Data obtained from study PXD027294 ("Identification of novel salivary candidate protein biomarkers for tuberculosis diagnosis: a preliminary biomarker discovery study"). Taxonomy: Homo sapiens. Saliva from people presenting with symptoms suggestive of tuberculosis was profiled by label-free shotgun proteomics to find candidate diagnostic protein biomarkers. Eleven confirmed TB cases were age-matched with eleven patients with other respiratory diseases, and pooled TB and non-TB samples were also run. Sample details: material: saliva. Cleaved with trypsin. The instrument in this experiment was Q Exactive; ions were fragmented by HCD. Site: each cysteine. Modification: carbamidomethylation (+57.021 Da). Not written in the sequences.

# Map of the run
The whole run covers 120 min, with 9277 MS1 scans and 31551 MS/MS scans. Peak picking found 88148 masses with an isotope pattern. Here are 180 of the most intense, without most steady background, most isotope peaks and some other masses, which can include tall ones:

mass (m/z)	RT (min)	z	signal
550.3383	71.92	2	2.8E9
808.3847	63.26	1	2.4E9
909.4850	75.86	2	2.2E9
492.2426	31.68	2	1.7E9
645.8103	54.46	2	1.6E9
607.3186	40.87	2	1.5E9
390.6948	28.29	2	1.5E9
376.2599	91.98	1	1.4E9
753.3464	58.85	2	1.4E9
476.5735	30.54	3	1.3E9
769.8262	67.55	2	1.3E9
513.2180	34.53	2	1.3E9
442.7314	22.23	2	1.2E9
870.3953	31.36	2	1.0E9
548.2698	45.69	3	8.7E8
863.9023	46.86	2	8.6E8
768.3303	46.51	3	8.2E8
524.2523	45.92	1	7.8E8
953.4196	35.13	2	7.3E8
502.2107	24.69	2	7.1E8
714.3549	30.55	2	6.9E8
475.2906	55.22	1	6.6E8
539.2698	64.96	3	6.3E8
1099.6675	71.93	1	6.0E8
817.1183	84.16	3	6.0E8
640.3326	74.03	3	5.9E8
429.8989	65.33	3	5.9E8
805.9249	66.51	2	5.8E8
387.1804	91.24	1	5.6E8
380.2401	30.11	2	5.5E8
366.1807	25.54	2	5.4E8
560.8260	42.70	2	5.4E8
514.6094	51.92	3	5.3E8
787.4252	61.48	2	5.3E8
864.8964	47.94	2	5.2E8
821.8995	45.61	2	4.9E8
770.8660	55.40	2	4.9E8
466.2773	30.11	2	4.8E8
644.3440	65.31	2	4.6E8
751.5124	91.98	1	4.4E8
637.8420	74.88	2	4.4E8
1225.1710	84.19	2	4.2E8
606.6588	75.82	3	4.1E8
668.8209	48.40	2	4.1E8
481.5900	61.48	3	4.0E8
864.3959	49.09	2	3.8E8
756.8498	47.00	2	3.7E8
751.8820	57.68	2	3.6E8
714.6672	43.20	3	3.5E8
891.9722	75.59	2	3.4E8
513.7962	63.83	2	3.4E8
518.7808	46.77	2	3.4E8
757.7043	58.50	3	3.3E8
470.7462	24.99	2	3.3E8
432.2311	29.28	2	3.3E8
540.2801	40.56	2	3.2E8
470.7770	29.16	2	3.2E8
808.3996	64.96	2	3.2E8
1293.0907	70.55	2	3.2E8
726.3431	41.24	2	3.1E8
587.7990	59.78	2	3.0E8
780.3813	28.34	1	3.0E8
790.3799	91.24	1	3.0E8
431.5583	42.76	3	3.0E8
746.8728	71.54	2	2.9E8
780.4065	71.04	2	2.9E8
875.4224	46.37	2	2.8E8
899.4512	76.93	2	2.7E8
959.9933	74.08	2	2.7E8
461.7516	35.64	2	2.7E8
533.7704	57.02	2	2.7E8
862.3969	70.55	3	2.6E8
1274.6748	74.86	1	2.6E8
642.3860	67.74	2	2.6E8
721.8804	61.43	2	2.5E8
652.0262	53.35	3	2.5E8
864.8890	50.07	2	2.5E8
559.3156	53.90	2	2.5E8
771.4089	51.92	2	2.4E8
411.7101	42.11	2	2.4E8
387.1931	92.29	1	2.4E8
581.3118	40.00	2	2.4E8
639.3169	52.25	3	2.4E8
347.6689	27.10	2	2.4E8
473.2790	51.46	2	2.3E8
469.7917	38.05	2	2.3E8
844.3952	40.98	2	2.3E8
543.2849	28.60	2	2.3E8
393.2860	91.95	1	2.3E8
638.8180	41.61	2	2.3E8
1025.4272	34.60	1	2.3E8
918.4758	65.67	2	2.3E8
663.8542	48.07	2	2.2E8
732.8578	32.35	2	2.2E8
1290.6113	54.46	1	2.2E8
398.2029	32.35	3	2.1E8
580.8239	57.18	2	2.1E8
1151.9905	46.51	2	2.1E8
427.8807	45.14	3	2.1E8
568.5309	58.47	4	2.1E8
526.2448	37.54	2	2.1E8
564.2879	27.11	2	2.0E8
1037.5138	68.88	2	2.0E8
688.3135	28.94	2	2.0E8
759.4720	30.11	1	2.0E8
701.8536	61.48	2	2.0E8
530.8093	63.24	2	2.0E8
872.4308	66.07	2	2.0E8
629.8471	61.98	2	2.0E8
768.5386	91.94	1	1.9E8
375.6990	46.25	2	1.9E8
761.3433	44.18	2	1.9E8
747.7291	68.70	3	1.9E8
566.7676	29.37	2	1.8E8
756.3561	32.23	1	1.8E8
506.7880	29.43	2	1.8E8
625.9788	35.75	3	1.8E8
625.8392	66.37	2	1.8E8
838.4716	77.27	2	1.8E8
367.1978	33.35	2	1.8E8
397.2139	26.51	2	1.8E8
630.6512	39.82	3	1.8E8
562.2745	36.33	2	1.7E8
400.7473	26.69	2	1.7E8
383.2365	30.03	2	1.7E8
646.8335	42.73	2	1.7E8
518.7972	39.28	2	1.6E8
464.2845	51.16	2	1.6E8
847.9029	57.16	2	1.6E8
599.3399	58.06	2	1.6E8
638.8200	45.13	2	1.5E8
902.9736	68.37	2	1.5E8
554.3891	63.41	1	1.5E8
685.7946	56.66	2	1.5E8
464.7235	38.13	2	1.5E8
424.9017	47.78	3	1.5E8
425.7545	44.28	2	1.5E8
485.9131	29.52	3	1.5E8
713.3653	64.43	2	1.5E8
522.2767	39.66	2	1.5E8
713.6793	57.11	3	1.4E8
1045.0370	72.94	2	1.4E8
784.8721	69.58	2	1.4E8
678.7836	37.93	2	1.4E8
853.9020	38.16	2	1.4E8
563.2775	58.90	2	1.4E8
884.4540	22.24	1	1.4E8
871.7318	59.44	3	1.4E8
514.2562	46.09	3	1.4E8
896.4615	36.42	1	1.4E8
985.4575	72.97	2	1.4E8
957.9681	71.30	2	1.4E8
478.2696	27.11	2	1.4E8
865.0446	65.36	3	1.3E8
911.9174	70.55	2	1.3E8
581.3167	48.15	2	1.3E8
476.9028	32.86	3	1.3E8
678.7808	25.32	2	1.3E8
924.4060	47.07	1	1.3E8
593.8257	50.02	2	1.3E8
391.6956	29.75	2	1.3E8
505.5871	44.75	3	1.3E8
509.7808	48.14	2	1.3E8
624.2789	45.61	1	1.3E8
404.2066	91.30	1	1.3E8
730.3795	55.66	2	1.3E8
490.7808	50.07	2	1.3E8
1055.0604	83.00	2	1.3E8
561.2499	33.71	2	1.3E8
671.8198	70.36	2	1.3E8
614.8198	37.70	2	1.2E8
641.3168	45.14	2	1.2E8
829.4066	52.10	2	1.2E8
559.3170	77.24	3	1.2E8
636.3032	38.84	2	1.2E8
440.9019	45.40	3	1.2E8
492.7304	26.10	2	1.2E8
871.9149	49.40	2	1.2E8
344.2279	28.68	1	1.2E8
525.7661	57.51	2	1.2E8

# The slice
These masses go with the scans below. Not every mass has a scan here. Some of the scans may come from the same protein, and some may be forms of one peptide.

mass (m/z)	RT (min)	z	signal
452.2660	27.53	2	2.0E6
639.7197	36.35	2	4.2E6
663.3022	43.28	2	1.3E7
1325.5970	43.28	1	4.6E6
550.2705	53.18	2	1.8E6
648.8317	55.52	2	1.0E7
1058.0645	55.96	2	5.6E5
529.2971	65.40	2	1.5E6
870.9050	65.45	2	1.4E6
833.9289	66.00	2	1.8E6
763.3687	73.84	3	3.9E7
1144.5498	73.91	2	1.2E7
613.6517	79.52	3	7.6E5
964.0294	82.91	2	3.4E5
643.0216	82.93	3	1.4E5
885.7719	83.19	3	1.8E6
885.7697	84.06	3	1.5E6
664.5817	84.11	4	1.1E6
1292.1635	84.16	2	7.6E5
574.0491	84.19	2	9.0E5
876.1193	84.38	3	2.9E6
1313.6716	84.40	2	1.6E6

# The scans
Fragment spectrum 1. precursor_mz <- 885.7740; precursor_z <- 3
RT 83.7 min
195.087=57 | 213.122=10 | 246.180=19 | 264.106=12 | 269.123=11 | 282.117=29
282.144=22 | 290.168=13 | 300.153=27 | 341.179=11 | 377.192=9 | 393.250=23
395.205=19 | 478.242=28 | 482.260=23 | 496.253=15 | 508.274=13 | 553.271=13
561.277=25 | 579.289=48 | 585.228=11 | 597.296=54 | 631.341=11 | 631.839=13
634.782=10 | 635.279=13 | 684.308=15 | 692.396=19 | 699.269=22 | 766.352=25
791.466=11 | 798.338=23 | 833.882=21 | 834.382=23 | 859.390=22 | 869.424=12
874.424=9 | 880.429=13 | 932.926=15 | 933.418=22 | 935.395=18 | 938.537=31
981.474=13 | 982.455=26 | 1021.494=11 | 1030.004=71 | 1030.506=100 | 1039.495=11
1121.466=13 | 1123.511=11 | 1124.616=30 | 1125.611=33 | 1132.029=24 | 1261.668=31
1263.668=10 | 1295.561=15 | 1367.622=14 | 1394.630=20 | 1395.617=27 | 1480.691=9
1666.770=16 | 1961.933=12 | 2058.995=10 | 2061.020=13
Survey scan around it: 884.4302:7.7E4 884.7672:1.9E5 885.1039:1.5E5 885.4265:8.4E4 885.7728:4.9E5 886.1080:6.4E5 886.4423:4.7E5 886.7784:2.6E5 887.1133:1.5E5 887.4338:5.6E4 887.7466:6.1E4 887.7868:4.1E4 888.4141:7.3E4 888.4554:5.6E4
Peptide candidates: {"HGSLTTPPCTENVHWFVLADFVK": "very strong"}
Source protein: Carbonic anhydrase 6 (CA6, P23280)
Assignments:
195.087=57 = b2+ | 213.122=10 = unassigned | 246.180=19 = y2+ | 264.106=12 = b3-H2O+ | 269.123=11 = unassigned | 282.117=29 = b3+
282.144=22 = internal TTP-H2O | 290.168=13 = unassigned | 300.153=27 = internal TTP | 341.179=11 = unassigned | 377.192=9 = b4-H2O+ | 393.250=23 = y3+
395.205=19 = b4+ | 478.242=28 = b5-H2O+ | 482.260=23 = unassigned | 496.253=15 = b5+ | 508.274=13 = y4+ | 553.271=13 = unassigned
561.277=25 = unassigned | 579.289=48 = b6-H2O+ | 585.228=11 = internal PPCTE | 597.296=54 = b6+ | 631.341=11 = y10++ | 631.839=13 = y10++ M+1
634.782=10 = unassigned | 635.279=13 = unassigned | 684.308=15 = unassigned | 692.396=19 = y6+ | 699.269=22 = internal PPCTEN | 766.352=25 = b14++
791.466=11 = y7+ | 798.338=23 = unassigned | 833.882=21 = unassigned | 834.382=23 = unassigned | 859.390=22 = b15++ | 869.424=12 = unassigned
874.424=9 = unassigned | 880.429=13 = unassigned | 932.926=15 = b16++ | 933.418=22 = b9-H2O+ | 935.395=18 = unassigned | 938.537=31 = y8+
981.474=13 = y16++ | 982.455=26 = b17++ | 1021.494=11 = y17-NH3++ | 1030.004=71 = y17++ | 1030.506=100 = y17++ M+1 | 1039.495=11 = unassigned
1121.466=13 = unassigned | 1123.511=11 = b20-NH3++ | 1124.616=30 = y9+ | 1125.611=33 = y9+ M+1 | 1132.029=24 = b20++ | 1261.668=31 = y10+
1263.668=10 = unassigned | 1295.561=15 = b12+ | 1367.622=14 = unassigned | 1394.630=20 = b13+ | 1395.617=27 = unassigned | 1480.691=9 = unassigned
1666.770=16 = unassigned | 1961.933=12 = y16+ | 2058.995=10 = y17+ | 2061.020=13 = unassigned

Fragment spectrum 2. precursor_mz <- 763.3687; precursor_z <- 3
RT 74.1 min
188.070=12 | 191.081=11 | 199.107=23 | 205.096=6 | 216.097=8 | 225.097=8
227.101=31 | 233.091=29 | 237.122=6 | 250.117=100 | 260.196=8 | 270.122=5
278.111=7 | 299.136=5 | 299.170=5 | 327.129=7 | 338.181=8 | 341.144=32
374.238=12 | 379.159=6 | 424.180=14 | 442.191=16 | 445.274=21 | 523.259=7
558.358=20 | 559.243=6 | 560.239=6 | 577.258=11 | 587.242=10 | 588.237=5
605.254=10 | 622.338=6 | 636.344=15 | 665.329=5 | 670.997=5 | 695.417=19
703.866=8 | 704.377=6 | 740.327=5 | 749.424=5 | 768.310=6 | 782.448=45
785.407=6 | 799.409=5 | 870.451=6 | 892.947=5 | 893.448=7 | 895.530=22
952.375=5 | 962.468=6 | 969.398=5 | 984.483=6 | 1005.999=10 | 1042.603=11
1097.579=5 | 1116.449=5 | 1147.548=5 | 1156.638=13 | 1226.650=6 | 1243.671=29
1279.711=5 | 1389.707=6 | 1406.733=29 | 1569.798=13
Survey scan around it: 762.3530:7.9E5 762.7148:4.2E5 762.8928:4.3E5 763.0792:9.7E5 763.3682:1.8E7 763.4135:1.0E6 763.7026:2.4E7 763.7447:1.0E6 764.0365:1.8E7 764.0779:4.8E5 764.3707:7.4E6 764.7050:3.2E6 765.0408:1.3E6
Peptide candidates: {"NYPENTYYSNFISHLANIK": "very strong"}
Source protein: Carbonic anhydrase 6 (CA6, P23280)
Assignments:
188.070=12 = unassigned | 191.081=11 = unassigned | 199.107=23 = internal PE-CO | 205.096=6 = unassigned | 216.097=8 = internal NT | 225.097=8 = internal SH
227.101=31 = internal PE | 233.091=29 = unassigned | 237.122=6 = unassigned | 250.117=100 = a2+ | 260.196=8 = y2+ | 270.122=5 = unassigned
278.111=7 = b2+ | 299.136=5 = internal YY-CO | 299.170=5 = internal LAN | 327.129=7 = internal YY | 338.181=8 = internal ISH | 341.144=32 = internal PEN
374.238=12 = y3+ | 379.159=6 = internal NTY | 424.180=14 = unassigned | 442.191=16 = internal PENT | 445.274=21 = y4+ | 523.259=7 = unassigned
558.358=20 = y5+ | 559.243=6 = unassigned | 560.239=6 = unassigned | 577.258=11 = unassigned | 587.242=10 = unassigned | 588.237=5 = unassigned
605.254=10 = internal PENTY | 622.338=6 = y11++ | 636.344=15 = unassigned | 665.329=5 = unassigned | 670.997=5 = y17+++ | 695.417=19 = y6+
703.866=8 = y12++ | 704.377=6 = unassigned | 740.327=5 = unassigned | 749.424=5 = unassigned | 768.310=6 = internal PENTYY | 782.448=45 = y7+
785.407=6 = y13++ | 799.409=5 = unassigned | 870.451=6 = unassigned | 892.947=5 = y15++ | 893.448=7 = y15++ M+1 | 895.530=22 = y8+
952.375=5 = unassigned | 962.468=6 = unassigned | 969.398=5 = unassigned | 984.483=6 = unassigned | 1005.999=10 = y17++ | 1042.603=11 = y9+
1097.579=5 = unassigned | 1116.449=5 = unassigned | 1147.548=5 = unassigned | 1156.638=13 = y10+ | 1226.650=6 = y11-NH3+ | 1243.671=29 = y11+
1279.711=5 = unassigned | 1389.707=6 = y12-NH3+ | 1406.733=29 = y12+ | 1569.798=13 = y13+

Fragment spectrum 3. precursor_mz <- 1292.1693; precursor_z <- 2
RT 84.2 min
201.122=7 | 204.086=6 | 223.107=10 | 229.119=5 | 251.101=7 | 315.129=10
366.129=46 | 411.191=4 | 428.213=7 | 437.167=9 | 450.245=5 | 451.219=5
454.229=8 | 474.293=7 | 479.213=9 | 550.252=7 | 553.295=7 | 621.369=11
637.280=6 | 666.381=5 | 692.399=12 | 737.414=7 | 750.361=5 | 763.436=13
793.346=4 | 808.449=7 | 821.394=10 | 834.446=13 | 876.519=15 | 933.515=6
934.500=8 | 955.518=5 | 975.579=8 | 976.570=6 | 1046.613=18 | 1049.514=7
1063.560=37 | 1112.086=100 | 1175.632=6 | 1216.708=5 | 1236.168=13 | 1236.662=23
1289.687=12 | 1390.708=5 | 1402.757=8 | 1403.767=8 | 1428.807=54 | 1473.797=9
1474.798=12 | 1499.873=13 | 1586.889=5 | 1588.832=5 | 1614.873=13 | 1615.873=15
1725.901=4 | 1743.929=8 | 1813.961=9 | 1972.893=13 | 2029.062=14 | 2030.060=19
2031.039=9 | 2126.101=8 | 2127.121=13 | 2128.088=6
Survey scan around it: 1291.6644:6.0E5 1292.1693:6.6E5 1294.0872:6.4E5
Peptide candidates: {"YKSYDIAQDAPDGLAVLAAFVEVK": "very strong"}
Source protein: Carbonic anhydrase 6 (CA6, P23280)
Assignments:
201.122=7 = unassigned | 204.086=6 = unassigned | 223.107=10 = unassigned | 229.119=5 = unassigned | 251.101=7 = unassigned | 315.129=10 = internal AQD
366.129=46 = internal SYD | 411.191=4 = unassigned | 428.213=7 = internal DIAQ | 437.167=9 = unassigned | 450.245=5 = unassigned | 451.219=5 = unassigned
454.229=8 = internal PDGLA | 474.293=7 = y4+ | 479.213=9 = internal SYDI | 550.252=7 = unassigned | 553.295=7 = internal PDGLAV | 621.369=11 = y5+
637.280=6 = unassigned | 666.381=5 = y13++ | 692.399=12 = y6+ | 737.414=7 = unassigned | 750.361=5 = unassigned | 763.436=13 = y7+
793.346=4 = unassigned | 808.449=7 = unassigned | 821.394=10 = unassigned | 834.446=13 = unassigned | 876.519=15 = y8+ | 933.515=6 = unassigned
934.500=8 = unassigned | 955.518=5 = y19-NH3++ | 975.579=8 = y9+ | 976.570=6 = unassigned | 1046.613=18 = y10+ | 1049.514=7 = unassigned
1063.560=37 = unassigned | 1112.086=100 = unassigned | 1175.632=6 = unassigned | 1216.708=5 = unassigned | 1236.168=13 = unassigned | 1236.662=23 = unassigned
1289.687=12 = unassigned | 1390.708=5 = unassigned | 1402.757=8 = unassigned | 1403.767=8 = unassigned | 1428.807=54 = y14+ | 1473.797=9 = unassigned
1474.798=12 = unassigned | 1499.873=13 = unassigned | 1586.889=5 = unassigned | 1588.832=5 = unassigned | 1614.873=13 = y16+ | 1615.873=15 = y16+ M+1
1725.901=4 = y17-NH3+ | 1743.929=8 = unassigned | 1813.961=9 = y18+ | 1972.893=13 = unassigned | 2029.062=14 = unassigned | 2030.060=19 = unassigned
2031.039=9 = unassigned | 2126.101=8 = unassigned | 2127.121=13 = unassigned | 2128.088=6 = unassigned

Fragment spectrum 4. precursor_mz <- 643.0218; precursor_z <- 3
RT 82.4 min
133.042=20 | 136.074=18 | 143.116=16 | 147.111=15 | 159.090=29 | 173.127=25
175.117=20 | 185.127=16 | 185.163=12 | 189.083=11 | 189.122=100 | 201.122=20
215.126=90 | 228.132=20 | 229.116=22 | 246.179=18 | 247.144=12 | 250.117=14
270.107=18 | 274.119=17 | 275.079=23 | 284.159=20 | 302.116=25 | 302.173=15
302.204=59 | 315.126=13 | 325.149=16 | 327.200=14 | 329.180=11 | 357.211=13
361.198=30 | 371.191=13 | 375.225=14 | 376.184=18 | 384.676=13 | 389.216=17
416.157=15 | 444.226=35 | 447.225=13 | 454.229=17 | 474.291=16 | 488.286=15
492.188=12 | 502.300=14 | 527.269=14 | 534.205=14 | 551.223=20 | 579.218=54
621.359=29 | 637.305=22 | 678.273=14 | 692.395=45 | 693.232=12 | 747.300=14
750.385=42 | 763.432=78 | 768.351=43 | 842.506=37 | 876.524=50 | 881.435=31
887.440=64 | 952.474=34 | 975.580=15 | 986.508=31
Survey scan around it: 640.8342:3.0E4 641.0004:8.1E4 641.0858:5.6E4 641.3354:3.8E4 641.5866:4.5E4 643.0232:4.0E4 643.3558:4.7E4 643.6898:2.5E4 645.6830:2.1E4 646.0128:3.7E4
Relative to scan 3, the neutral mass is about 656.28 Da lighter. Recurring here: that scan's y4+, y5+, y6+, y7+, y8+ and y9+.
Peptide candidates: {"IAQDAPDGLAVLAAFVEVK": "very strong"}
Source protein: Carbonic anhydrase 6 (CA6, P23280)
Assignments:
133.042=20 = unassigned | 136.074=18 = unassigned | 143.116=16 = unassigned | 147.111=15 = y1+ | 159.090=29 = unassigned | 173.127=25 = unassigned
175.117=20 = unassigned | 185.127=16 = b2+ | 185.163=12 = unassigned | 189.083=11 = unassigned | 189.122=100 = unassigned | 201.122=20 = unassigned
215.126=90 = unassigned | 228.132=20 = unassigned | 229.116=22 = unassigned | 246.179=18 = y2+ | 247.144=12 = unassigned | 250.117=14 = unassigned
270.107=18 = internal PDG | 274.119=17 = unassigned | 275.079=23 = unassigned | 284.159=20 = unassigned | 302.116=25 = unassigned | 302.173=15 = y5-H2O++
302.204=59 = unassigned | 315.126=13 = unassigned | 325.149=16 = unassigned | 327.200=14 = unassigned | 329.180=11 = unassigned | 357.211=13 = y3-H2O+
361.198=30 = unassigned | 371.191=13 = unassigned | 375.225=14 = y3+ | 376.184=18 = internal FVE | 384.676=13 = unassigned | 389.216=17 = internal AAFV
416.157=15 = unassigned | 444.226=35 = unassigned | 447.225=13 = internal AFVE | 454.229=17 = internal PDGLA | 474.291=16 = y4+ | 488.286=15 = unassigned
492.188=12 = unassigned | 502.300=14 = unassigned | 527.269=14 = unassigned | 534.205=14 = unassigned | 551.223=20 = unassigned | 579.218=54 = unassigned
621.359=29 = y5+ | 637.305=22 = unassigned | 678.273=14 = unassigned | 692.395=45 = y6+ | 693.232=12 = unassigned | 747.300=14 = unassigned
750.385=42 = unassigned | 763.432=78 = y7+ | 768.351=43 = b8+ | 842.506=37 = unassigned | 876.524=50 = y8+ | 881.435=31 = b9+
887.440=64 = unassigned | 952.474=34 = b10+ | 975.580=15 = y9+ | 986.508=31 = unassigned

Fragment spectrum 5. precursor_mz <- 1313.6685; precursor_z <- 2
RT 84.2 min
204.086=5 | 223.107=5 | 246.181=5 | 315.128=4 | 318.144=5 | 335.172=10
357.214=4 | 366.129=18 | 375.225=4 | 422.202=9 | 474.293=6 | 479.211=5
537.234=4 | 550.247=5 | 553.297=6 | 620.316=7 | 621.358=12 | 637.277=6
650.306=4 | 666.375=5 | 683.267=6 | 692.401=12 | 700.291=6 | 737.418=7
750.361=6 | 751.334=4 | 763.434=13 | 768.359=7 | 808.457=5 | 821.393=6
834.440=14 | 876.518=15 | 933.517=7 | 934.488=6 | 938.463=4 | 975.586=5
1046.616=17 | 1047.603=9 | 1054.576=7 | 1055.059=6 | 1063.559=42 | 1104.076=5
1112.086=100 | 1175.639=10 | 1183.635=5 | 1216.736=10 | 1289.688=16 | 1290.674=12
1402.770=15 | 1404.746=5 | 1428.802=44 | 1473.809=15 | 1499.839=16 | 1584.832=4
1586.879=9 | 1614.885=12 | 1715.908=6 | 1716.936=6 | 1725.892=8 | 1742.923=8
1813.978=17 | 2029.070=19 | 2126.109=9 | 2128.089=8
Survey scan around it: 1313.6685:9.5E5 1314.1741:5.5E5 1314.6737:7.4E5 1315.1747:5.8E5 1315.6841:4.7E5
Compared with scan 3, this peptide measures about 43.00 Da heavier. The peaks in common include scan 3's y7+, y8+, y9+, y10+, y13++, y14+, y16+ and y18+.
Peptide candidates: {"YK[+43.0058]SYDIAQDAPDGLAVLAAFVEVK": "strong"}
Source protein: Carbonic anhydrase 6 (CA6, P23280)
Assignments:
204.086=5 = unassigned | 223.107=5 = unassigned | 246.181=5 = y2+ | 315.128=4 = internal AQD | 318.144=5 = b2-NH3+ | 335.172=10 = b2+
357.214=4 = y3-H2O+ | 366.129=18 = internal SYD | 375.225=4 = y3+ | 422.202=9 = b3+ | 474.293=6 = y4+ | 479.211=5 = internal SYDI
537.234=4 = internal K[+43.0058]SYD | 550.247=5 = unassigned | 553.297=6 = internal PDGLAV | 620.316=7 = unassigned | 621.358=12 = y5+ | 637.277=6 = unassigned
650.306=4 = unassigned | 666.375=5 = y13++ | 683.267=6 = b5-NH3+ | 692.401=12 = y6+ | 700.291=6 = b5+ | 737.418=7 = unassigned
750.361=6 = unassigned | 751.334=4 = unassigned | 763.434=13 = y7+ | 768.359=7 = unassigned | 808.457=5 = unassigned | 821.393=6 = unassigned
834.440=14 = unassigned | 876.518=15 = y8+ | 933.517=7 = unassigned | 934.488=6 = unassigned | 938.463=4 = unassigned | 975.586=5 = y9+
1046.616=17 = y10+ | 1047.603=9 = unassigned | 1054.576=7 = unassigned | 1055.059=6 = unassigned | 1063.559=42 = unassigned | 1104.076=5 = unassigned
1112.086=100 = unassigned | 1175.639=10 = unassigned | 1183.635=5 = unassigned | 1216.736=10 = y12+ | 1289.688=16 = unassigned | 1290.674=12 = unassigned
1402.770=15 = unassigned | 1404.746=5 = unassigned | 1428.802=44 = y14+ | 1473.809=15 = unassigned | 1499.839=16 = y15+ | 1584.832=4 = unassigned
1586.879=9 = unassigned | 1614.885=12 = y16+ | 1715.908=6 = unassigned | 1716.936=6 = unassigned | 1725.892=8 = y17-NH3+ | 1742.923=8 = y17+
1813.978=17 = y18+ | 2029.070=19 = unassigned | 2126.109=9 = unassigned | 2128.089=8 = unassigned

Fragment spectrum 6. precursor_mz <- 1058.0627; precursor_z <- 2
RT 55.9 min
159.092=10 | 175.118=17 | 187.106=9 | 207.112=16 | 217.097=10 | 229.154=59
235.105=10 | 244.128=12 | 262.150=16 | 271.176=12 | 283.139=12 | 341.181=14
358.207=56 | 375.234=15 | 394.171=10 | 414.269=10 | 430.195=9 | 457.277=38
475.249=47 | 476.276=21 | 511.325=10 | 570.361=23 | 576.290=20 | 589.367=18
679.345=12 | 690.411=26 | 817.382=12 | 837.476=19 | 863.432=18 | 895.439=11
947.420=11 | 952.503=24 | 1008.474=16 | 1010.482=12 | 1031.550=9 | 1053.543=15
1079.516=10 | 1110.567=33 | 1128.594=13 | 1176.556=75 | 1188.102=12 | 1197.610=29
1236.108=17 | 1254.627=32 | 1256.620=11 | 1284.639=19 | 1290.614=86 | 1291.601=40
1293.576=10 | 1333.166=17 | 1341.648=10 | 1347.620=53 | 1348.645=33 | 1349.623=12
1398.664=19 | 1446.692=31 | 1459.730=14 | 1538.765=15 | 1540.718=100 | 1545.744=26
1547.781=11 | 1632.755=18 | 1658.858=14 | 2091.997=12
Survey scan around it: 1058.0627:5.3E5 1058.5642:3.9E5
Peptide candidates: {"SVK[+43.0058]VIVVGNPANTNCLTASK": "strong"}
Source protein: Malate dehydrogenase, cytoplasmic (MDH1, P40925)
Assignments:
159.092=10 = unassigned | 175.118=17 = unassigned | 187.106=9 = b2+ | 207.112=16 = unassigned | 217.097=10 = unassigned | 229.154=59 = unassigned
235.105=10 = unassigned | 244.128=12 = unassigned | 262.150=16 = unassigned | 271.176=12 = unassigned | 283.139=12 = internal NPA | 341.181=14 = b3-NH3+
358.207=56 = b3+ | 375.234=15 = unassigned | 394.171=10 = unassigned | 414.269=10 = unassigned | 430.195=9 = unassigned | 457.277=38 = b4+
475.249=47 = unassigned | 476.276=21 = unassigned | 511.325=10 = unassigned | 570.361=23 = b5+ | 576.290=20 = unassigned | 589.367=18 = unassigned
679.345=12 = y6+ | 690.411=26 = unassigned | 817.382=12 = unassigned | 837.476=19 = unassigned | 863.432=18 = unassigned | 895.439=11 = unassigned
947.420=11 = unassigned | 952.503=24 = unassigned | 1008.474=16 = y9+ | 1010.482=12 = unassigned | 1031.550=9 = unassigned | 1053.543=15 = unassigned
1079.516=10 = y10+ | 1110.567=33 = unassigned | 1128.594=13 = unassigned | 1176.556=75 = y11+ | 1188.102=12 = unassigned | 1197.610=29 = unassigned
1236.108=17 = unassigned | 1254.627=32 = unassigned | 1256.620=11 = unassigned | 1284.639=19 = unassigned | 1290.614=86 = y12+ | 1291.601=40 = unassigned
1293.576=10 = unassigned | 1333.166=17 = unassigned | 1341.648=10 = unassigned | 1347.620=53 = y13+ | 1348.645=33 = unassigned | 1349.623=12 = unassigned
1398.664=19 = unassigned | 1446.692=31 = y14+ | 1459.730=14 = unassigned | 1538.765=15 = unassigned | 1540.718=100 = unassigned | 1545.744=26 = y15+
1547.781=11 = unassigned | 1632.755=18 = unassigned | 1658.858=14 = y16+ | 2091.997=12 = unassigned

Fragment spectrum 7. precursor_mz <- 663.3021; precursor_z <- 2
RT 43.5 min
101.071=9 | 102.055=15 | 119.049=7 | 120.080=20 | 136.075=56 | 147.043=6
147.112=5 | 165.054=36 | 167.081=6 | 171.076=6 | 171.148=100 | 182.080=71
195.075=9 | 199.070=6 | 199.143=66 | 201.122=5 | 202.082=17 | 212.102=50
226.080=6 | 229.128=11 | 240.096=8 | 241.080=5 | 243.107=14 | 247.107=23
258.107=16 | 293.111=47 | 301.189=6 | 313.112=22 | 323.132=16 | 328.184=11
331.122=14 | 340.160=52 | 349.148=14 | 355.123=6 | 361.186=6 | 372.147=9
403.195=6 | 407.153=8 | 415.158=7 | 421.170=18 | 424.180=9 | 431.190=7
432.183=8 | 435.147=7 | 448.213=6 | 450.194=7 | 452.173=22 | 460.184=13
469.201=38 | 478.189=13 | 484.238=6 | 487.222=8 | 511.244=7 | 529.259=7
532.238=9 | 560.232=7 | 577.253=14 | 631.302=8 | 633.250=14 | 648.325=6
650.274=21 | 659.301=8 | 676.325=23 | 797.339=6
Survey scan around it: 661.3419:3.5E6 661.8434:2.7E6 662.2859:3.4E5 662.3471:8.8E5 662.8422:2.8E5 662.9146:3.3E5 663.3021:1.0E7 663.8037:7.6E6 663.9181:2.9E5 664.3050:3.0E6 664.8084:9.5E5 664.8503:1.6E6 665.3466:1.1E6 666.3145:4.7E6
Peptide candidates: {"VVESNFPNQEY": "very strong"}
Source protein: Carbonic anhydrase 6 (CA6, P23280)
Assignments:
101.071=9 = imm. Q | 102.055=15 = imm. E | 119.049=7 = unassigned | 120.080=20 = imm. F | 136.075=56 = imm. Y | 147.043=6 = unassigned
147.112=5 = unassigned | 165.054=36 = unassigned | 167.081=6 = unassigned | 171.076=6 = unassigned | 171.148=100 = a2+ | 182.080=71 = y1+
195.075=9 = unassigned | 199.070=6 = unassigned | 199.143=66 = b2+ | 201.122=5 = unassigned | 202.082=17 = internal SN | 212.102=50 = internal PN
226.080=6 = unassigned | 229.128=11 = unassigned | 240.096=8 = internal QE-H2O | 241.080=5 = unassigned | 243.107=14 = internal NQ | 247.107=23 = unassigned
258.107=16 = internal QE | 293.111=47 = y2-H2O+ | 301.189=6 = unassigned | 313.112=22 = internal ESN-H2O | 323.132=16 = unassigned | 328.184=11 = b3+
331.122=14 = internal ESN | 340.160=52 = internal PNQ | 349.148=14 = internal SNF | 355.123=6 = unassigned | 361.186=6 = unassigned | 372.147=9 = internal NQE
403.195=6 = unassigned | 407.153=8 = unassigned | 415.158=7 = unassigned | 421.170=18 = y3-H2O+ | 424.180=9 = unassigned | 431.190=7 = unassigned
432.183=8 = unassigned | 435.147=7 = unassigned | 448.213=6 = unassigned | 450.194=7 = unassigned | 452.173=22 = unassigned | 460.184=13 = unassigned
469.201=38 = internal PNQE | 478.189=13 = internal ESNF | 484.238=6 = unassigned | 487.222=8 = unassigned | 511.244=7 = b5-H2O+ | 529.259=7 = b5+
532.238=9 = unassigned | 560.232=7 = unassigned | 577.253=14 = unassigned | 631.302=8 = unassigned | 633.250=14 = y5-NH3+ | 648.325=6 = unassigned
650.274=21 = y5+ | 659.301=8 = b6-NH3+ | 676.325=23 = b6+ | 797.339=6 = y6+

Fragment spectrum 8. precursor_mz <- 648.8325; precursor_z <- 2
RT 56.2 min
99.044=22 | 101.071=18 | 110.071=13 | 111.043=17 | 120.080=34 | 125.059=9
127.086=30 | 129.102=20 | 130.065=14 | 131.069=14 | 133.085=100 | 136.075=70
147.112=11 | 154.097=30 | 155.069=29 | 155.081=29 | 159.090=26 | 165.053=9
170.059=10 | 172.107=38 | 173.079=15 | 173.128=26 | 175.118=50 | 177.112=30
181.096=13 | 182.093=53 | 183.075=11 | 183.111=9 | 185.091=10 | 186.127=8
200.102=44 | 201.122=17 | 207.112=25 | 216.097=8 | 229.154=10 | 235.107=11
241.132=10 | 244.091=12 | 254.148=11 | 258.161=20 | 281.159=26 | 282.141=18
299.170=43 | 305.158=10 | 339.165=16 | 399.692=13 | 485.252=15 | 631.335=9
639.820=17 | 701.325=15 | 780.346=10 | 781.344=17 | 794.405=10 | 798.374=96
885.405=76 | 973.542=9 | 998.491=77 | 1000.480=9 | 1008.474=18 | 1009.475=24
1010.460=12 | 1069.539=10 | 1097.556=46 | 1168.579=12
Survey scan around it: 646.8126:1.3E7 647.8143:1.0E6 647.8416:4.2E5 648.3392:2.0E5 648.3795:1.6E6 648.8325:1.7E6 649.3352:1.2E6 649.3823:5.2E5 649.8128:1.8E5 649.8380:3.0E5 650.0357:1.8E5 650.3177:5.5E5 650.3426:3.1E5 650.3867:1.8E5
Peptide candidates: {"QAVRVSPCHSR": "moderate", "QAVVRSPCHSR": "very weak"}
Source protein: Kazrin (KAZN, Q674X7), if the peptide is right
Assignments (first sequence):
99.044=22 = unassigned | 101.071=18 = a1+ | 110.071=13 = imm. H | 111.043=17 = unassigned | 120.080=34 = unassigned | 125.059=9 = unassigned
127.086=30 = unassigned | 129.102=20 = unassigned | 130.065=14 = unassigned | 131.069=14 = unassigned | 133.085=100 = unassigned | 136.075=70 = unassigned
147.112=11 = unassigned | 154.097=30 = unassigned | 155.069=29 = unassigned | 155.081=29 = unassigned | 159.090=26 = unassigned | 165.053=9 = unassigned
170.059=10 = unassigned | 172.107=38 = a2+ | 173.079=15 = unassigned | 173.128=26 = unassigned | 175.118=50 = y1+ | 177.112=30 = unassigned
181.096=13 = unassigned | 182.093=53 = b2-H2O+ | 183.075=11 = b2-NH3+ | 183.111=9 = unassigned | 185.091=10 = unassigned | 186.127=8 = unassigned
200.102=44 = b2+ | 201.122=17 = unassigned | 207.112=25 = unassigned | 216.097=8 = unassigned | 229.154=10 = unassigned | 235.107=11 = unassigned
241.132=10 = unassigned | 244.091=12 = unassigned | 254.148=11 = unassigned | 258.161=20 = unassigned | 281.159=26 = b3-H2O+ | 282.141=18 = b3-NH3+
299.170=43 = b3+ | 305.158=10 = unassigned | 339.165=16 = unassigned | 399.692=13 = unassigned | 485.252=15 = unassigned | 631.335=9 = unassigned
639.820=17 = parent-H2O++ | 701.325=15 = unassigned | 780.346=10 = unassigned | 781.344=17 = unassigned | 794.405=10 = unassigned | 798.374=96 = unassigned
885.405=76 = unassigned | 973.542=9 = unassigned | 998.491=77 = y8+ | 1000.480=9 = unassigned | 1008.474=18 = unassigned | 1009.475=24 = unassigned
1010.460=12 = unassigned | 1069.539=10 = unassigned | 1097.556=46 = y9+ | 1168.579=12 = unassigned

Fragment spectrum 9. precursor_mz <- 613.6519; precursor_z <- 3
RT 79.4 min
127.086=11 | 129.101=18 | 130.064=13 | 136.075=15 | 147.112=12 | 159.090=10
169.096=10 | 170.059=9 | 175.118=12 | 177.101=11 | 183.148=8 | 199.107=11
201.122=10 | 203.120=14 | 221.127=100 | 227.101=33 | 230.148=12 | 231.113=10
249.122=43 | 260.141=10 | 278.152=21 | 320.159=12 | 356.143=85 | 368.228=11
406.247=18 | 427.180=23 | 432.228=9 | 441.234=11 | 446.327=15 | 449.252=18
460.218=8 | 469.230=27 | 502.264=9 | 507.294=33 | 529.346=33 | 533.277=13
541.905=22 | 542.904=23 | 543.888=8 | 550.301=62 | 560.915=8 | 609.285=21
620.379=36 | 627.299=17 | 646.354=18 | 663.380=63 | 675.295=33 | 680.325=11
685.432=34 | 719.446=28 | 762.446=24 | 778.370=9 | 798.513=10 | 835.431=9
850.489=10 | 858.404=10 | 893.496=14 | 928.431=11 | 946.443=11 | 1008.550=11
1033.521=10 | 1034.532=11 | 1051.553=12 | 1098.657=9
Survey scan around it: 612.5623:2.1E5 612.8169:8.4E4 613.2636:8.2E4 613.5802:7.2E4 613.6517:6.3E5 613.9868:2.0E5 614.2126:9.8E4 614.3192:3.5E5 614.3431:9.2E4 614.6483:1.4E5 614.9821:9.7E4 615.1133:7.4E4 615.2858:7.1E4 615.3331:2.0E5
Peptide candidates: {"TFAPEEISAMVLTK[+43.0058]MK": "strong"}
Source protein: Endoplasmic reticulum chaperone BiP (HSPA5, P11021)
Assignments:
127.086=11 = unassigned | 129.101=18 = y1-H2O+ | 130.064=13 = unassigned | 136.075=15 = unassigned | 147.112=12 = y1+ | 159.090=10 = unassigned
169.096=10 = unassigned | 170.059=9 = unassigned | 175.118=12 = unassigned | 177.101=11 = unassigned | 183.148=8 = unassigned | 199.107=11 = unassigned
201.122=10 = unassigned | 203.120=14 = unassigned | 221.127=100 = a2+ | 227.101=33 = unassigned | 230.148=12 = unassigned | 231.113=10 = b2-H2O+
249.122=43 = b2+ | 260.141=10 = y2-H2O+ | 278.152=21 = y2+ | 320.159=12 = b3+ | 356.143=85 = internal PEE | 368.228=11 = unassigned
406.247=18 = unassigned | 427.180=23 = internal APEE | 432.228=9 = y3-NH3+ | 441.234=11 = unassigned | 446.327=15 = unassigned | 449.252=18 = y3+
460.218=8 = unassigned | 469.230=27 = internal PEEI | 502.264=9 = unassigned | 507.294=33 = unassigned | 529.346=33 = unassigned | 533.277=13 = y4-NH3+
541.905=22 = unassigned | 542.904=23 = unassigned | 543.888=8 = unassigned | 550.301=62 = y4+ | 560.915=8 = unassigned | 609.285=21 = unassigned
620.379=36 = unassigned | 627.299=17 = internal PEEISA | 646.354=18 = y5-NH3+ | 663.380=63 = y5+ | 675.295=33 = b6+ | 680.325=11 = unassigned
685.432=34 = unassigned | 719.446=28 = unassigned | 762.446=24 = y6+ | 778.370=9 = unassigned | 798.513=10 = unassigned | 835.431=9 = unassigned
850.489=10 = unassigned | 858.404=10 = unassigned | 893.496=14 = y7+ | 928.431=11 = b9-H2O+ | 946.443=11 = b9+ | 1008.550=11 = unassigned
1033.521=10 = unassigned | 1034.532=11 = y9-NH3+ | 1051.553=12 = y9+ | 1098.657=9 = unassigned

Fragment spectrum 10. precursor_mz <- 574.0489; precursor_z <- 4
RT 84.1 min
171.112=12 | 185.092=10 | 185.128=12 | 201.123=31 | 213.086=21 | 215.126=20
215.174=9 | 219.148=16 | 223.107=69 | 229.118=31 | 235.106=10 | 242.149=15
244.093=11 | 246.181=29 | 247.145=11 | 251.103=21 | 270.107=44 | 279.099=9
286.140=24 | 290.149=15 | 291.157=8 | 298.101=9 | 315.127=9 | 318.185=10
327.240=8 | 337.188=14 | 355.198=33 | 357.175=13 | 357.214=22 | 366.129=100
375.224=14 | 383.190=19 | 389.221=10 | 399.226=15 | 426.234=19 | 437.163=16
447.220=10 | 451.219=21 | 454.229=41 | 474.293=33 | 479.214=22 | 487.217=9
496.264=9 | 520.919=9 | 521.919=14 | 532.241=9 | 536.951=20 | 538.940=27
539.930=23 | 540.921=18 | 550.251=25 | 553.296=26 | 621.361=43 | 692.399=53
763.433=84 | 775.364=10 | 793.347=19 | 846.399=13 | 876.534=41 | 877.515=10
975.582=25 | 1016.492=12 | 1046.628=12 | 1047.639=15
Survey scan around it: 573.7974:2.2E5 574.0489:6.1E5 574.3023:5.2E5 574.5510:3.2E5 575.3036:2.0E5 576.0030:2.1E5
Peptide candidates: {"SYDIAQDAPDGLAVLAAFVEVK with an M+1 precursor": "very strong"}
Source protein: Carbonic anhydrase 6 (CA6, P23280)
Assignments:
171.112=12 = internal GL | 185.092=10 = internal PD-CO | 185.128=12 = internal IA | 201.123=31 = internal DI-CO | 213.086=21 = internal PD | 215.126=20 = unassigned
215.174=9 = unassigned | 219.148=16 = internal FV-CO | 223.107=69 = a2+ | 229.118=31 = internal DI | 235.106=10 = unassigned | 242.149=15 = internal GLA
244.093=11 = internal QD | 246.181=29 = y2+ | 247.145=11 = internal FV | 251.103=21 = b2+ | 270.107=44 = internal PDG | 279.099=9 = internal YD
286.140=24 = internal DGL | 290.149=15 = internal AAF | 291.157=8 = unassigned | 298.101=9 = unassigned | 315.127=9 = internal AQD | 318.185=10 = unassigned
327.240=8 = unassigned | 337.188=14 = unassigned | 355.198=33 = unassigned | 357.175=13 = internal DGLA | 357.214=22 = y3-H2O+ | 366.129=100 = b3+
375.224=14 = y3+ | 383.190=19 = internal PDGL | 389.221=10 = internal AAFV | 399.226=15 = unassigned | 426.234=19 = unassigned | 437.163=16 = unassigned
447.220=10 = unassigned | 451.219=21 = a4+ | 454.229=41 = internal PDGLA | 474.293=33 = y4+ | 479.214=22 = b4+ | 487.217=9 = unassigned
496.264=9 = unassigned | 520.919=9 = unassigned | 521.919=14 = unassigned | 532.241=9 = b5-H2O+ | 536.951=20 = unassigned | 538.940=27 = unassigned
539.930=23 = unassigned | 540.921=18 = unassigned | 550.251=25 = b5+ | 553.296=26 = internal PDGLAV | 621.361=43 = y5+ | 692.399=53 = y6+
763.433=84 = y7+ | 775.364=10 = unassigned | 793.347=19 = unassigned | 846.399=13 = unassigned | 876.534=41 = unassigned | 877.515=10 = unassigned
975.582=25 = y9+ | 1016.492=12 = unassigned | 1046.628=12 = y10+ | 1047.639=15 = y10+ M+1

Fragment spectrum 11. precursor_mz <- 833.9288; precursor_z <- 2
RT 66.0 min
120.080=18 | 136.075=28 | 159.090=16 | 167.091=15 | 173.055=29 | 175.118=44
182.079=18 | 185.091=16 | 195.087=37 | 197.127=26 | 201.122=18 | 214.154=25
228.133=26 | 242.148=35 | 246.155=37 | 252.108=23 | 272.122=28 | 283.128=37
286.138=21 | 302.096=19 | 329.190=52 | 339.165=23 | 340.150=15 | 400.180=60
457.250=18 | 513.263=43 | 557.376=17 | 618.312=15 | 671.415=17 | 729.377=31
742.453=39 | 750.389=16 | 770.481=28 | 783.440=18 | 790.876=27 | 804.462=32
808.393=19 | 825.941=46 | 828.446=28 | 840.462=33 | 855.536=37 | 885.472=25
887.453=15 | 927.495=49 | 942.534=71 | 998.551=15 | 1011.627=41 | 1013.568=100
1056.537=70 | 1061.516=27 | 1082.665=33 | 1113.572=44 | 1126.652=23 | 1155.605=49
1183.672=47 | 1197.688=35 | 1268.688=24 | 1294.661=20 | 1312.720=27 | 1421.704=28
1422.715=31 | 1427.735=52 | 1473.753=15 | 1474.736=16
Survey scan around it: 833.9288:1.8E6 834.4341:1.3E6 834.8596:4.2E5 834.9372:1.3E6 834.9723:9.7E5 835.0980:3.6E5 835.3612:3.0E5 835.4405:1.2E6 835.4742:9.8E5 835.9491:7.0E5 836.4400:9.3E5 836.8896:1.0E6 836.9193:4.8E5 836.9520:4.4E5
Peptide candidates: {"KEDVGTVVGIDLGTTY": "strong"}
Source protein: Endoplasmic reticulum chaperone BiP (HSPA5, P11021)
Assignments:
120.080=18 = unassigned | 136.075=28 = imm. Y | 159.090=16 = unassigned | 167.091=15 = unassigned | 173.055=29 = unassigned | 175.118=44 = unassigned
182.079=18 = y1+ | 185.091=16 = unassigned | 195.087=37 = unassigned | 197.127=26 = unassigned | 201.122=18 = unassigned | 214.154=25 = unassigned
228.133=26 = unassigned | 242.148=35 = unassigned | 246.155=37 = unassigned | 252.108=23 = unassigned | 272.122=28 = unassigned | 283.128=37 = y2+
286.138=21 = unassigned | 302.096=19 = unassigned | 329.190=52 = unassigned | 339.165=23 = unassigned | 340.150=15 = unassigned | 400.180=60 = unassigned
457.250=18 = unassigned | 513.263=43 = unassigned | 557.376=17 = unassigned | 618.312=15 = unassigned | 671.415=17 = unassigned | 729.377=31 = b7+
742.453=39 = unassigned | 750.389=16 = unassigned | 770.481=28 = unassigned | 783.440=18 = unassigned | 790.876=27 = unassigned | 804.462=32 = unassigned
808.393=19 = unassigned | 825.941=46 = unassigned | 828.446=28 = b8+ | 840.462=33 = unassigned | 855.536=37 = unassigned | 885.472=25 = b9+
887.453=15 = unassigned | 927.495=49 = unassigned | 942.534=71 = unassigned | 998.551=15 = b10+ | 1011.627=41 = unassigned | 1013.568=100 = unassigned
1056.537=70 = unassigned | 1061.516=27 = unassigned | 1082.665=33 = unassigned | 1113.572=44 = b11+ | 1126.652=23 = unassigned | 1155.605=49 = unassigned
1183.672=47 = unassigned | 1197.688=35 = unassigned | 1268.688=24 = unassigned | 1294.661=20 = unassigned | 1312.720=27 = unassigned | 1421.704=28 = unassigned
1422.715=31 = unassigned | 1427.735=52 = unassigned | 1473.753=15 = unassigned | 1474.736=16 = unassigned

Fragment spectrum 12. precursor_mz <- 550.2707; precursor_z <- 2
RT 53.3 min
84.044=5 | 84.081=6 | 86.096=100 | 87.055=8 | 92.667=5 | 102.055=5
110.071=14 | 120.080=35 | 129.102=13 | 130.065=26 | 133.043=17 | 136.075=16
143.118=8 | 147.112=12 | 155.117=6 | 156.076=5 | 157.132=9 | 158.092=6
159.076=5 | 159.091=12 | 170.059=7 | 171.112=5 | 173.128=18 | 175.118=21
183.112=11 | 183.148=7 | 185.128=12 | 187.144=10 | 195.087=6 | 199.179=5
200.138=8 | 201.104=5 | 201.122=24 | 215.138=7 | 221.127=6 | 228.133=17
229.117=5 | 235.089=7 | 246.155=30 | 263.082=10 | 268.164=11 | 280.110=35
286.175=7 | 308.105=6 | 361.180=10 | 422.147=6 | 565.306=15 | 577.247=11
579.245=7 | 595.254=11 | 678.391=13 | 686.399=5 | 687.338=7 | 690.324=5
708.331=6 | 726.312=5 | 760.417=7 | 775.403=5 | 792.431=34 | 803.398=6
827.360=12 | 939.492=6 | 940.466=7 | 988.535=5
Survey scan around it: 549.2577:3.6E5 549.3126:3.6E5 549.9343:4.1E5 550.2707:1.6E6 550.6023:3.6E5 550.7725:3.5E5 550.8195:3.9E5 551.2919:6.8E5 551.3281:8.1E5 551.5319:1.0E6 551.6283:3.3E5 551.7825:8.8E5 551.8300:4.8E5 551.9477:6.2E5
Peptide candidates: {"CFNINYLR": "very strong"}
Source protein: Extracellular matrix protein 1 (ECM1, Q16610)
Assignments:
84.044=5 = unassigned | 84.081=6 = unassigned | 86.096=100 = imm. L/I | 87.055=8 = imm. N | 92.667=5 = unassigned | 102.055=5 = unassigned
110.071=14 = unassigned | 120.080=35 = imm. F | 129.102=13 = unassigned | 130.065=26 = unassigned | 133.043=17 = a1+ | 136.075=16 = imm. Y
143.118=8 = unassigned | 147.112=12 = unassigned | 155.117=6 = unassigned | 156.076=5 = unassigned | 157.132=9 = unassigned | 158.092=6 = y1-NH3+
159.076=5 = unassigned | 159.091=12 = unassigned | 170.059=7 = unassigned | 171.112=5 = unassigned | 173.128=18 = unassigned | 175.118=21 = y1+
183.112=11 = unassigned | 183.148=7 = unassigned | 185.128=12 = unassigned | 187.144=10 = unassigned | 195.087=6 = unassigned | 199.179=5 = unassigned
200.138=8 = internal NI-CO | 201.104=5 = unassigned | 201.122=24 = unassigned | 215.138=7 = unassigned | 221.127=6 = unassigned | 228.133=17 = internal NI
229.117=5 = unassigned | 235.089=7 = unassigned | 246.155=30 = unassigned | 263.082=10 = unassigned | 268.164=11 = unassigned | 280.110=35 = a2+
286.175=7 = unassigned | 308.105=6 = b2+ | 361.180=10 = unassigned | 422.147=6 = b3+ | 565.306=15 = y4+ | 577.247=11 = unassigned
579.245=7 = unassigned | 595.254=11 = unassigned | 678.391=13 = y5+ | 686.399=5 = unassigned | 687.338=7 = unassigned | 690.324=5 = unassigned
708.331=6 = unassigned | 726.312=5 = unassigned | 760.417=7 = unassigned | 775.403=5 = y6-NH3+ | 792.431=34 = y6+ | 803.398=6 = unassigned
827.360=12 = unassigned | 939.492=6 = y7+ | 940.466=7 = unassigned | 988.535=5 = unassigned

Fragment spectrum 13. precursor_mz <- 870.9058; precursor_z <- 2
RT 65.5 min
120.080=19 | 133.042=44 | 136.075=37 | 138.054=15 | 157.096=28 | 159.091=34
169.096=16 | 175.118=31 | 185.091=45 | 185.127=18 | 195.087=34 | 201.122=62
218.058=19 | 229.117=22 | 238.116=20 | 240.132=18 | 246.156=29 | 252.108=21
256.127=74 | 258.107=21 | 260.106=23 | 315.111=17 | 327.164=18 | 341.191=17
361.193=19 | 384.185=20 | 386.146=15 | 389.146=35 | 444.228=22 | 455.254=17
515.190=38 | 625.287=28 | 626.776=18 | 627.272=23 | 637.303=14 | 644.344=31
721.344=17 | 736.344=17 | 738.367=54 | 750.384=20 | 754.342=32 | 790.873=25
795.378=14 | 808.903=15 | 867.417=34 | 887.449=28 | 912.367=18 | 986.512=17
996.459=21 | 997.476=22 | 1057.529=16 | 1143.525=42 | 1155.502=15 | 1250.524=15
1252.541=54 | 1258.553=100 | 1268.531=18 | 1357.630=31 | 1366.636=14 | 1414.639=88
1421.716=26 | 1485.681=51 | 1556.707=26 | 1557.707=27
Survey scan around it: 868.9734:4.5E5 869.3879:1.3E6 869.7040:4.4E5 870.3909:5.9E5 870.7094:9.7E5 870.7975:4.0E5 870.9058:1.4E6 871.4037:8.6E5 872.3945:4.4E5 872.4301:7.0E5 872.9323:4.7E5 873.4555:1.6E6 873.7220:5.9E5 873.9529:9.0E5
Peptide candidates: {"SPAAGVDFELESFSER": "very strong"}
Source protein: Carboxypeptidase E (CPE, P16870)
Assignments:
120.080=19 = imm. F | 133.042=44 = unassigned | 136.075=37 = unassigned | 138.054=15 = unassigned | 157.096=28 = a2+ | 159.091=34 = unassigned
169.096=16 = unassigned | 175.118=31 = y1+ | 185.091=45 = b2+ | 185.127=18 = unassigned | 195.087=34 = unassigned | 201.122=62 = unassigned
218.058=19 = unassigned | 229.117=22 = unassigned | 238.116=20 = b3-H2O+ | 240.132=18 = internal PAA | 246.156=29 = unassigned | 252.108=21 = unassigned
256.127=74 = b3+ | 258.107=21 = unassigned | 260.106=23 = unassigned | 315.111=17 = unassigned | 327.164=18 = b4+ | 341.191=17 = unassigned
361.193=19 = unassigned | 384.185=20 = b5+ | 386.146=15 = unassigned | 389.146=35 = unassigned | 444.228=22 = unassigned | 455.254=17 = unassigned
515.190=38 = unassigned | 625.287=28 = y5+ | 626.776=18 = unassigned | 627.272=23 = unassigned | 637.303=14 = unassigned | 644.344=31 = unassigned
721.344=17 = unassigned | 736.344=17 = unassigned | 738.367=54 = unassigned | 750.384=20 = unassigned | 754.342=32 = unassigned | 790.873=25 = unassigned
795.378=14 = unassigned | 808.903=15 = unassigned | 867.417=34 = y7+ | 887.449=28 = unassigned | 912.367=18 = unassigned | 986.512=17 = unassigned
996.459=21 = y8+ | 997.476=22 = unassigned | 1057.529=16 = unassigned | 1143.525=42 = y9+ | 1155.502=15 = unassigned | 1250.524=15 = unassigned
1252.541=54 = unassigned | 1258.553=100 = y10+ | 1268.531=18 = unassigned | 1357.630=31 = y11+ | 1366.636=14 = unassigned | 1414.639=88 = y12+
1421.716=26 = unassigned | 1485.681=51 = y13+ | 1556.707=26 = y14+ | 1557.707=27 = y14+ M+1

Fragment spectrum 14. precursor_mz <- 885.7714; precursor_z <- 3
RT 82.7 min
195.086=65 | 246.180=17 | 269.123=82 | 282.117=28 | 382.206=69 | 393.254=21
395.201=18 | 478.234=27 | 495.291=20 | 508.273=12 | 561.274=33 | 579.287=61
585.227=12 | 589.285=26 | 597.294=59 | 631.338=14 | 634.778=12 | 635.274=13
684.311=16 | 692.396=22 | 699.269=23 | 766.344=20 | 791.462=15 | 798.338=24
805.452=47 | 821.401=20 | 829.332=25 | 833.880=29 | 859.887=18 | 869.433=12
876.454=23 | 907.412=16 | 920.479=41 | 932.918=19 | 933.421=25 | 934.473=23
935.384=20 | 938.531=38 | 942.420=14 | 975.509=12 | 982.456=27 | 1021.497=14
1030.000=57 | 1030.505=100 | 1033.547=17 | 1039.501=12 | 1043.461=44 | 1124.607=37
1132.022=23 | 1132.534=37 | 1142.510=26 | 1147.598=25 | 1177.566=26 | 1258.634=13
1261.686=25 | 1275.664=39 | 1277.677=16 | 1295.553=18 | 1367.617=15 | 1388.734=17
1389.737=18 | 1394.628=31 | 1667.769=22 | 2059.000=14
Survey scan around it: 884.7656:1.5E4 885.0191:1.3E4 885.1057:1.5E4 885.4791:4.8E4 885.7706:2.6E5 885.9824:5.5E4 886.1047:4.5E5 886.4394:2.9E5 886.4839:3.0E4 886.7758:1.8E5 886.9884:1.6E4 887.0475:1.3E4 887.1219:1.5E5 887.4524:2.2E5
The same precursor as scan 1. Recurring here: that scan's y4+, y6+, y7+, y8+, y9+, y10++, y17+ and y17++.
Peptide candidates: {"HGSLTTPPCTENVHWFVLADFVK": "very strong"}
Source protein: Carbonic anhydrase 6 (CA6, P23280)
Assignments:
195.086=65 = b2+ | 246.180=17 = y2+ | 269.123=82 = unassigned | 282.117=28 = b3+ | 382.206=69 = unassigned | 393.254=21 = y3+
395.201=18 = b4+ | 478.234=27 = b5-H2O+ | 495.291=20 = unassigned | 508.273=12 = y4+ | 561.274=33 = unassigned | 579.287=61 = b6-H2O+
585.227=12 = internal PPCTE | 589.285=26 = unassigned | 597.294=59 = b6+ | 631.338=14 = y10++ | 634.778=12 = unassigned | 635.274=13 = unassigned
684.311=16 = unassigned | 692.396=22 = y6+ | 699.269=23 = internal PPCTEN | 766.344=20 = b14++ | 791.462=15 = y7+ | 798.338=24 = unassigned
805.452=47 = unassigned | 821.401=20 = unassigned | 829.332=25 = unassigned | 833.880=29 = unassigned | 859.887=18 = unassigned | 869.433=12 = unassigned
876.454=23 = unassigned | 907.412=16 = unassigned | 920.479=41 = unassigned | 932.918=19 = b16++ | 933.421=25 = b9-H2O+ | 934.473=23 = unassigned
935.384=20 = unassigned | 938.531=38 = y8+ | 942.420=14 = unassigned | 975.509=12 = unassigned | 982.456=27 = b17++ | 1021.497=14 = y17-NH3++
1030.000=57 = y17++ | 1030.505=100 = y17++ M+1 | 1033.547=17 = unassigned | 1039.501=12 = unassigned | 1043.461=44 = unassigned | 1124.607=37 = y9+
1132.022=23 = b20++ | 1132.534=37 = unassigned | 1142.510=26 = unassigned | 1147.598=25 = unassigned | 1177.566=26 = unassigned | 1258.634=13 = unassigned
1261.686=25 = unassigned | 1275.664=39 = unassigned | 1277.677=16 = unassigned | 1295.553=18 = b12+ | 1367.617=15 = unassigned | 1388.734=17 = unassigned
1389.737=18 = unassigned | 1394.628=31 = b13+ | 1667.769=22 = unassigned | 2059.000=14 = y17+

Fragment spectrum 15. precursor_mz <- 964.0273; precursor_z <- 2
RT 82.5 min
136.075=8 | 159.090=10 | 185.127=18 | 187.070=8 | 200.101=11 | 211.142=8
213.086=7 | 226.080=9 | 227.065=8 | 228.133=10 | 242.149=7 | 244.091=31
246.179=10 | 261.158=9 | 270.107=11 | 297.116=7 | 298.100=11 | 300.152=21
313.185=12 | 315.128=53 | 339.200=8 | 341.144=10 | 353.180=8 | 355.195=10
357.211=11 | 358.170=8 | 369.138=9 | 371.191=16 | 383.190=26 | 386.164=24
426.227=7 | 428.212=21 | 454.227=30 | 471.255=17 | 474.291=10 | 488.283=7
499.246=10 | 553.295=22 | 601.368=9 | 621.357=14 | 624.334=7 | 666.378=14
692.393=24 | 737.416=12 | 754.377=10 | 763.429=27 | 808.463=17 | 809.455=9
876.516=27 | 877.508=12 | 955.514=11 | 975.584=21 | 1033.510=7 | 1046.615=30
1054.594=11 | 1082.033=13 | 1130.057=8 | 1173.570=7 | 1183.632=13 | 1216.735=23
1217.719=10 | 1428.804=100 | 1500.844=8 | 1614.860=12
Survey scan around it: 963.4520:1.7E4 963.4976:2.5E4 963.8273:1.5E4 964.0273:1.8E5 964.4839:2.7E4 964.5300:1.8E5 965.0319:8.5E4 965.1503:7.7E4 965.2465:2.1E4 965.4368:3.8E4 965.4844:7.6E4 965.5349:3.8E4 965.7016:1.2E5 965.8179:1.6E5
The same neutral mass as scan 4, at another charge and at about the same time. Shared peaks include scan 4's b2+, y2+, y4+, y5+, y6+, y7+, y8+ and y9+.
Peptide candidates: {"IAQDAPDGLAVLAAFVEVK": "very strong"}
Source protein: Carbonic anhydrase 6 (CA6, P23280)
Assignments:
136.075=8 = unassigned | 159.090=10 = unassigned | 185.127=18 = b2+ | 187.070=8 = internal DA | 200.101=11 = internal AQ | 211.142=8 = unassigned
213.086=7 = internal PD | 226.080=9 = unassigned | 227.065=8 = unassigned | 228.133=10 = unassigned | 242.149=7 = internal GLA | 244.091=31 = internal QD
246.179=10 = y2+ | 261.158=9 = unassigned | 270.107=11 = internal PDG | 297.116=7 = unassigned | 298.100=11 = unassigned | 300.152=21 = unassigned
313.185=12 = b3+ | 315.128=53 = internal AQD | 339.200=8 = unassigned | 341.144=10 = internal APDG | 353.180=8 = unassigned | 355.195=10 = unassigned
357.211=11 = y3-H2O+ | 358.170=8 = unassigned | 369.138=9 = unassigned | 371.191=16 = unassigned | 383.190=26 = internal PDGL | 386.164=24 = internal AQDA
426.227=7 = unassigned | 428.212=21 = b4+ | 454.227=30 = internal PDGLA | 471.255=17 = a5+ | 474.291=10 = y4+ | 488.283=7 = unassigned
499.246=10 = b5+ | 553.295=22 = internal PDGLAV | 601.368=9 = unassigned | 621.357=14 = y5+ | 624.334=7 = unassigned | 666.378=14 = y13++
692.393=24 = y6+ | 737.416=12 = unassigned | 754.377=10 = unassigned | 763.429=27 = y7+ | 808.463=17 = unassigned | 809.455=9 = unassigned
876.516=27 = y8+ | 877.508=12 = unassigned | 955.514=11 = parent-NH3++ | 975.584=21 = y9+ | 1033.510=7 = unassigned | 1046.615=30 = y10+
1054.594=11 = unassigned | 1082.033=13 = unassigned | 1130.057=8 = unassigned | 1173.570=7 = unassigned | 1183.632=13 = unassigned | 1216.735=23 = y12+
1217.719=10 = unassigned | 1428.804=100 = y14+ | 1500.844=8 = unassigned | 1614.860=12 = y16+

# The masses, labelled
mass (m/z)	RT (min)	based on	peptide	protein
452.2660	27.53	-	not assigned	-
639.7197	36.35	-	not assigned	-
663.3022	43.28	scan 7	VVESNFPNQEY	CA6
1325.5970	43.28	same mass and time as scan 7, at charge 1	VVESNFPNQEY	CA6
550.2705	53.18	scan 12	CFNINYLR	ECM1
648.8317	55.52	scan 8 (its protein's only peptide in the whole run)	QAVRVSPCHSR (uncertain)	KAZN, if the peptide is right (rests on one peptide)
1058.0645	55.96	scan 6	SVK[+43.0058]VIVVGNPANTNCLTASK	MDH1
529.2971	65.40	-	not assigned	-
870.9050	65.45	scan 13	SPAAGVDFELESFSER	CPE
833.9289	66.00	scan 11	KEDVGTVVGIDLGTTY	HSPA5
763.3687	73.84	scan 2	NYPENTYYSNFISHLANIK	CA6
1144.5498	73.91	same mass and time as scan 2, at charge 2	NYPENTYYSNFISHLANIK	CA6
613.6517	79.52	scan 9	TFAPEEISAMVLTK[+43.0058]MK	HSPA5
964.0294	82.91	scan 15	IAQDAPDGLAVLAAFVEVK	CA6
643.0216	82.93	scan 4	IAQDAPDGLAVLAAFVEVK	CA6
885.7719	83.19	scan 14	HGSLTTPPCTENVHWFVLADFVK	CA6
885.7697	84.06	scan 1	HGSLTTPPCTENVHWFVLADFVK	CA6
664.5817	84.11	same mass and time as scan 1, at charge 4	HGSLTTPPCTENVHWFVLADFVK	CA6
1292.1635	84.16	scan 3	YKSYDIAQDAPDGLAVLAAFVEVK	CA6
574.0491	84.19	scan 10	SYDIAQDAPDGLAVLAAFVEVK with an M+1 precursor	CA6
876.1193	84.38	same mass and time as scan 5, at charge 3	YK[+43.0058]SYDIAQDAPDGLAVLAAFVEVK	CA6
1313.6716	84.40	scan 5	YK[+43.0058]SYDIAQDAPDGLAVLAAFVEVK	CA6

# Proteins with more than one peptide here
- Scans 1, 2, 3, 4, 5, 7, 10, 14 and 15: 6 peptides of Carbonic anhydrase 6 (CA6, P23280). These scans cover residues 146-188, 216-238 and 273-283 of its 308 residues.
- Scans 9 and 11: 2 peptides of Endoplasmic reticulum chaperone BiP (HSPA5, P11021). These scans cover residues 24-39 and 139-154 of its 654 residues.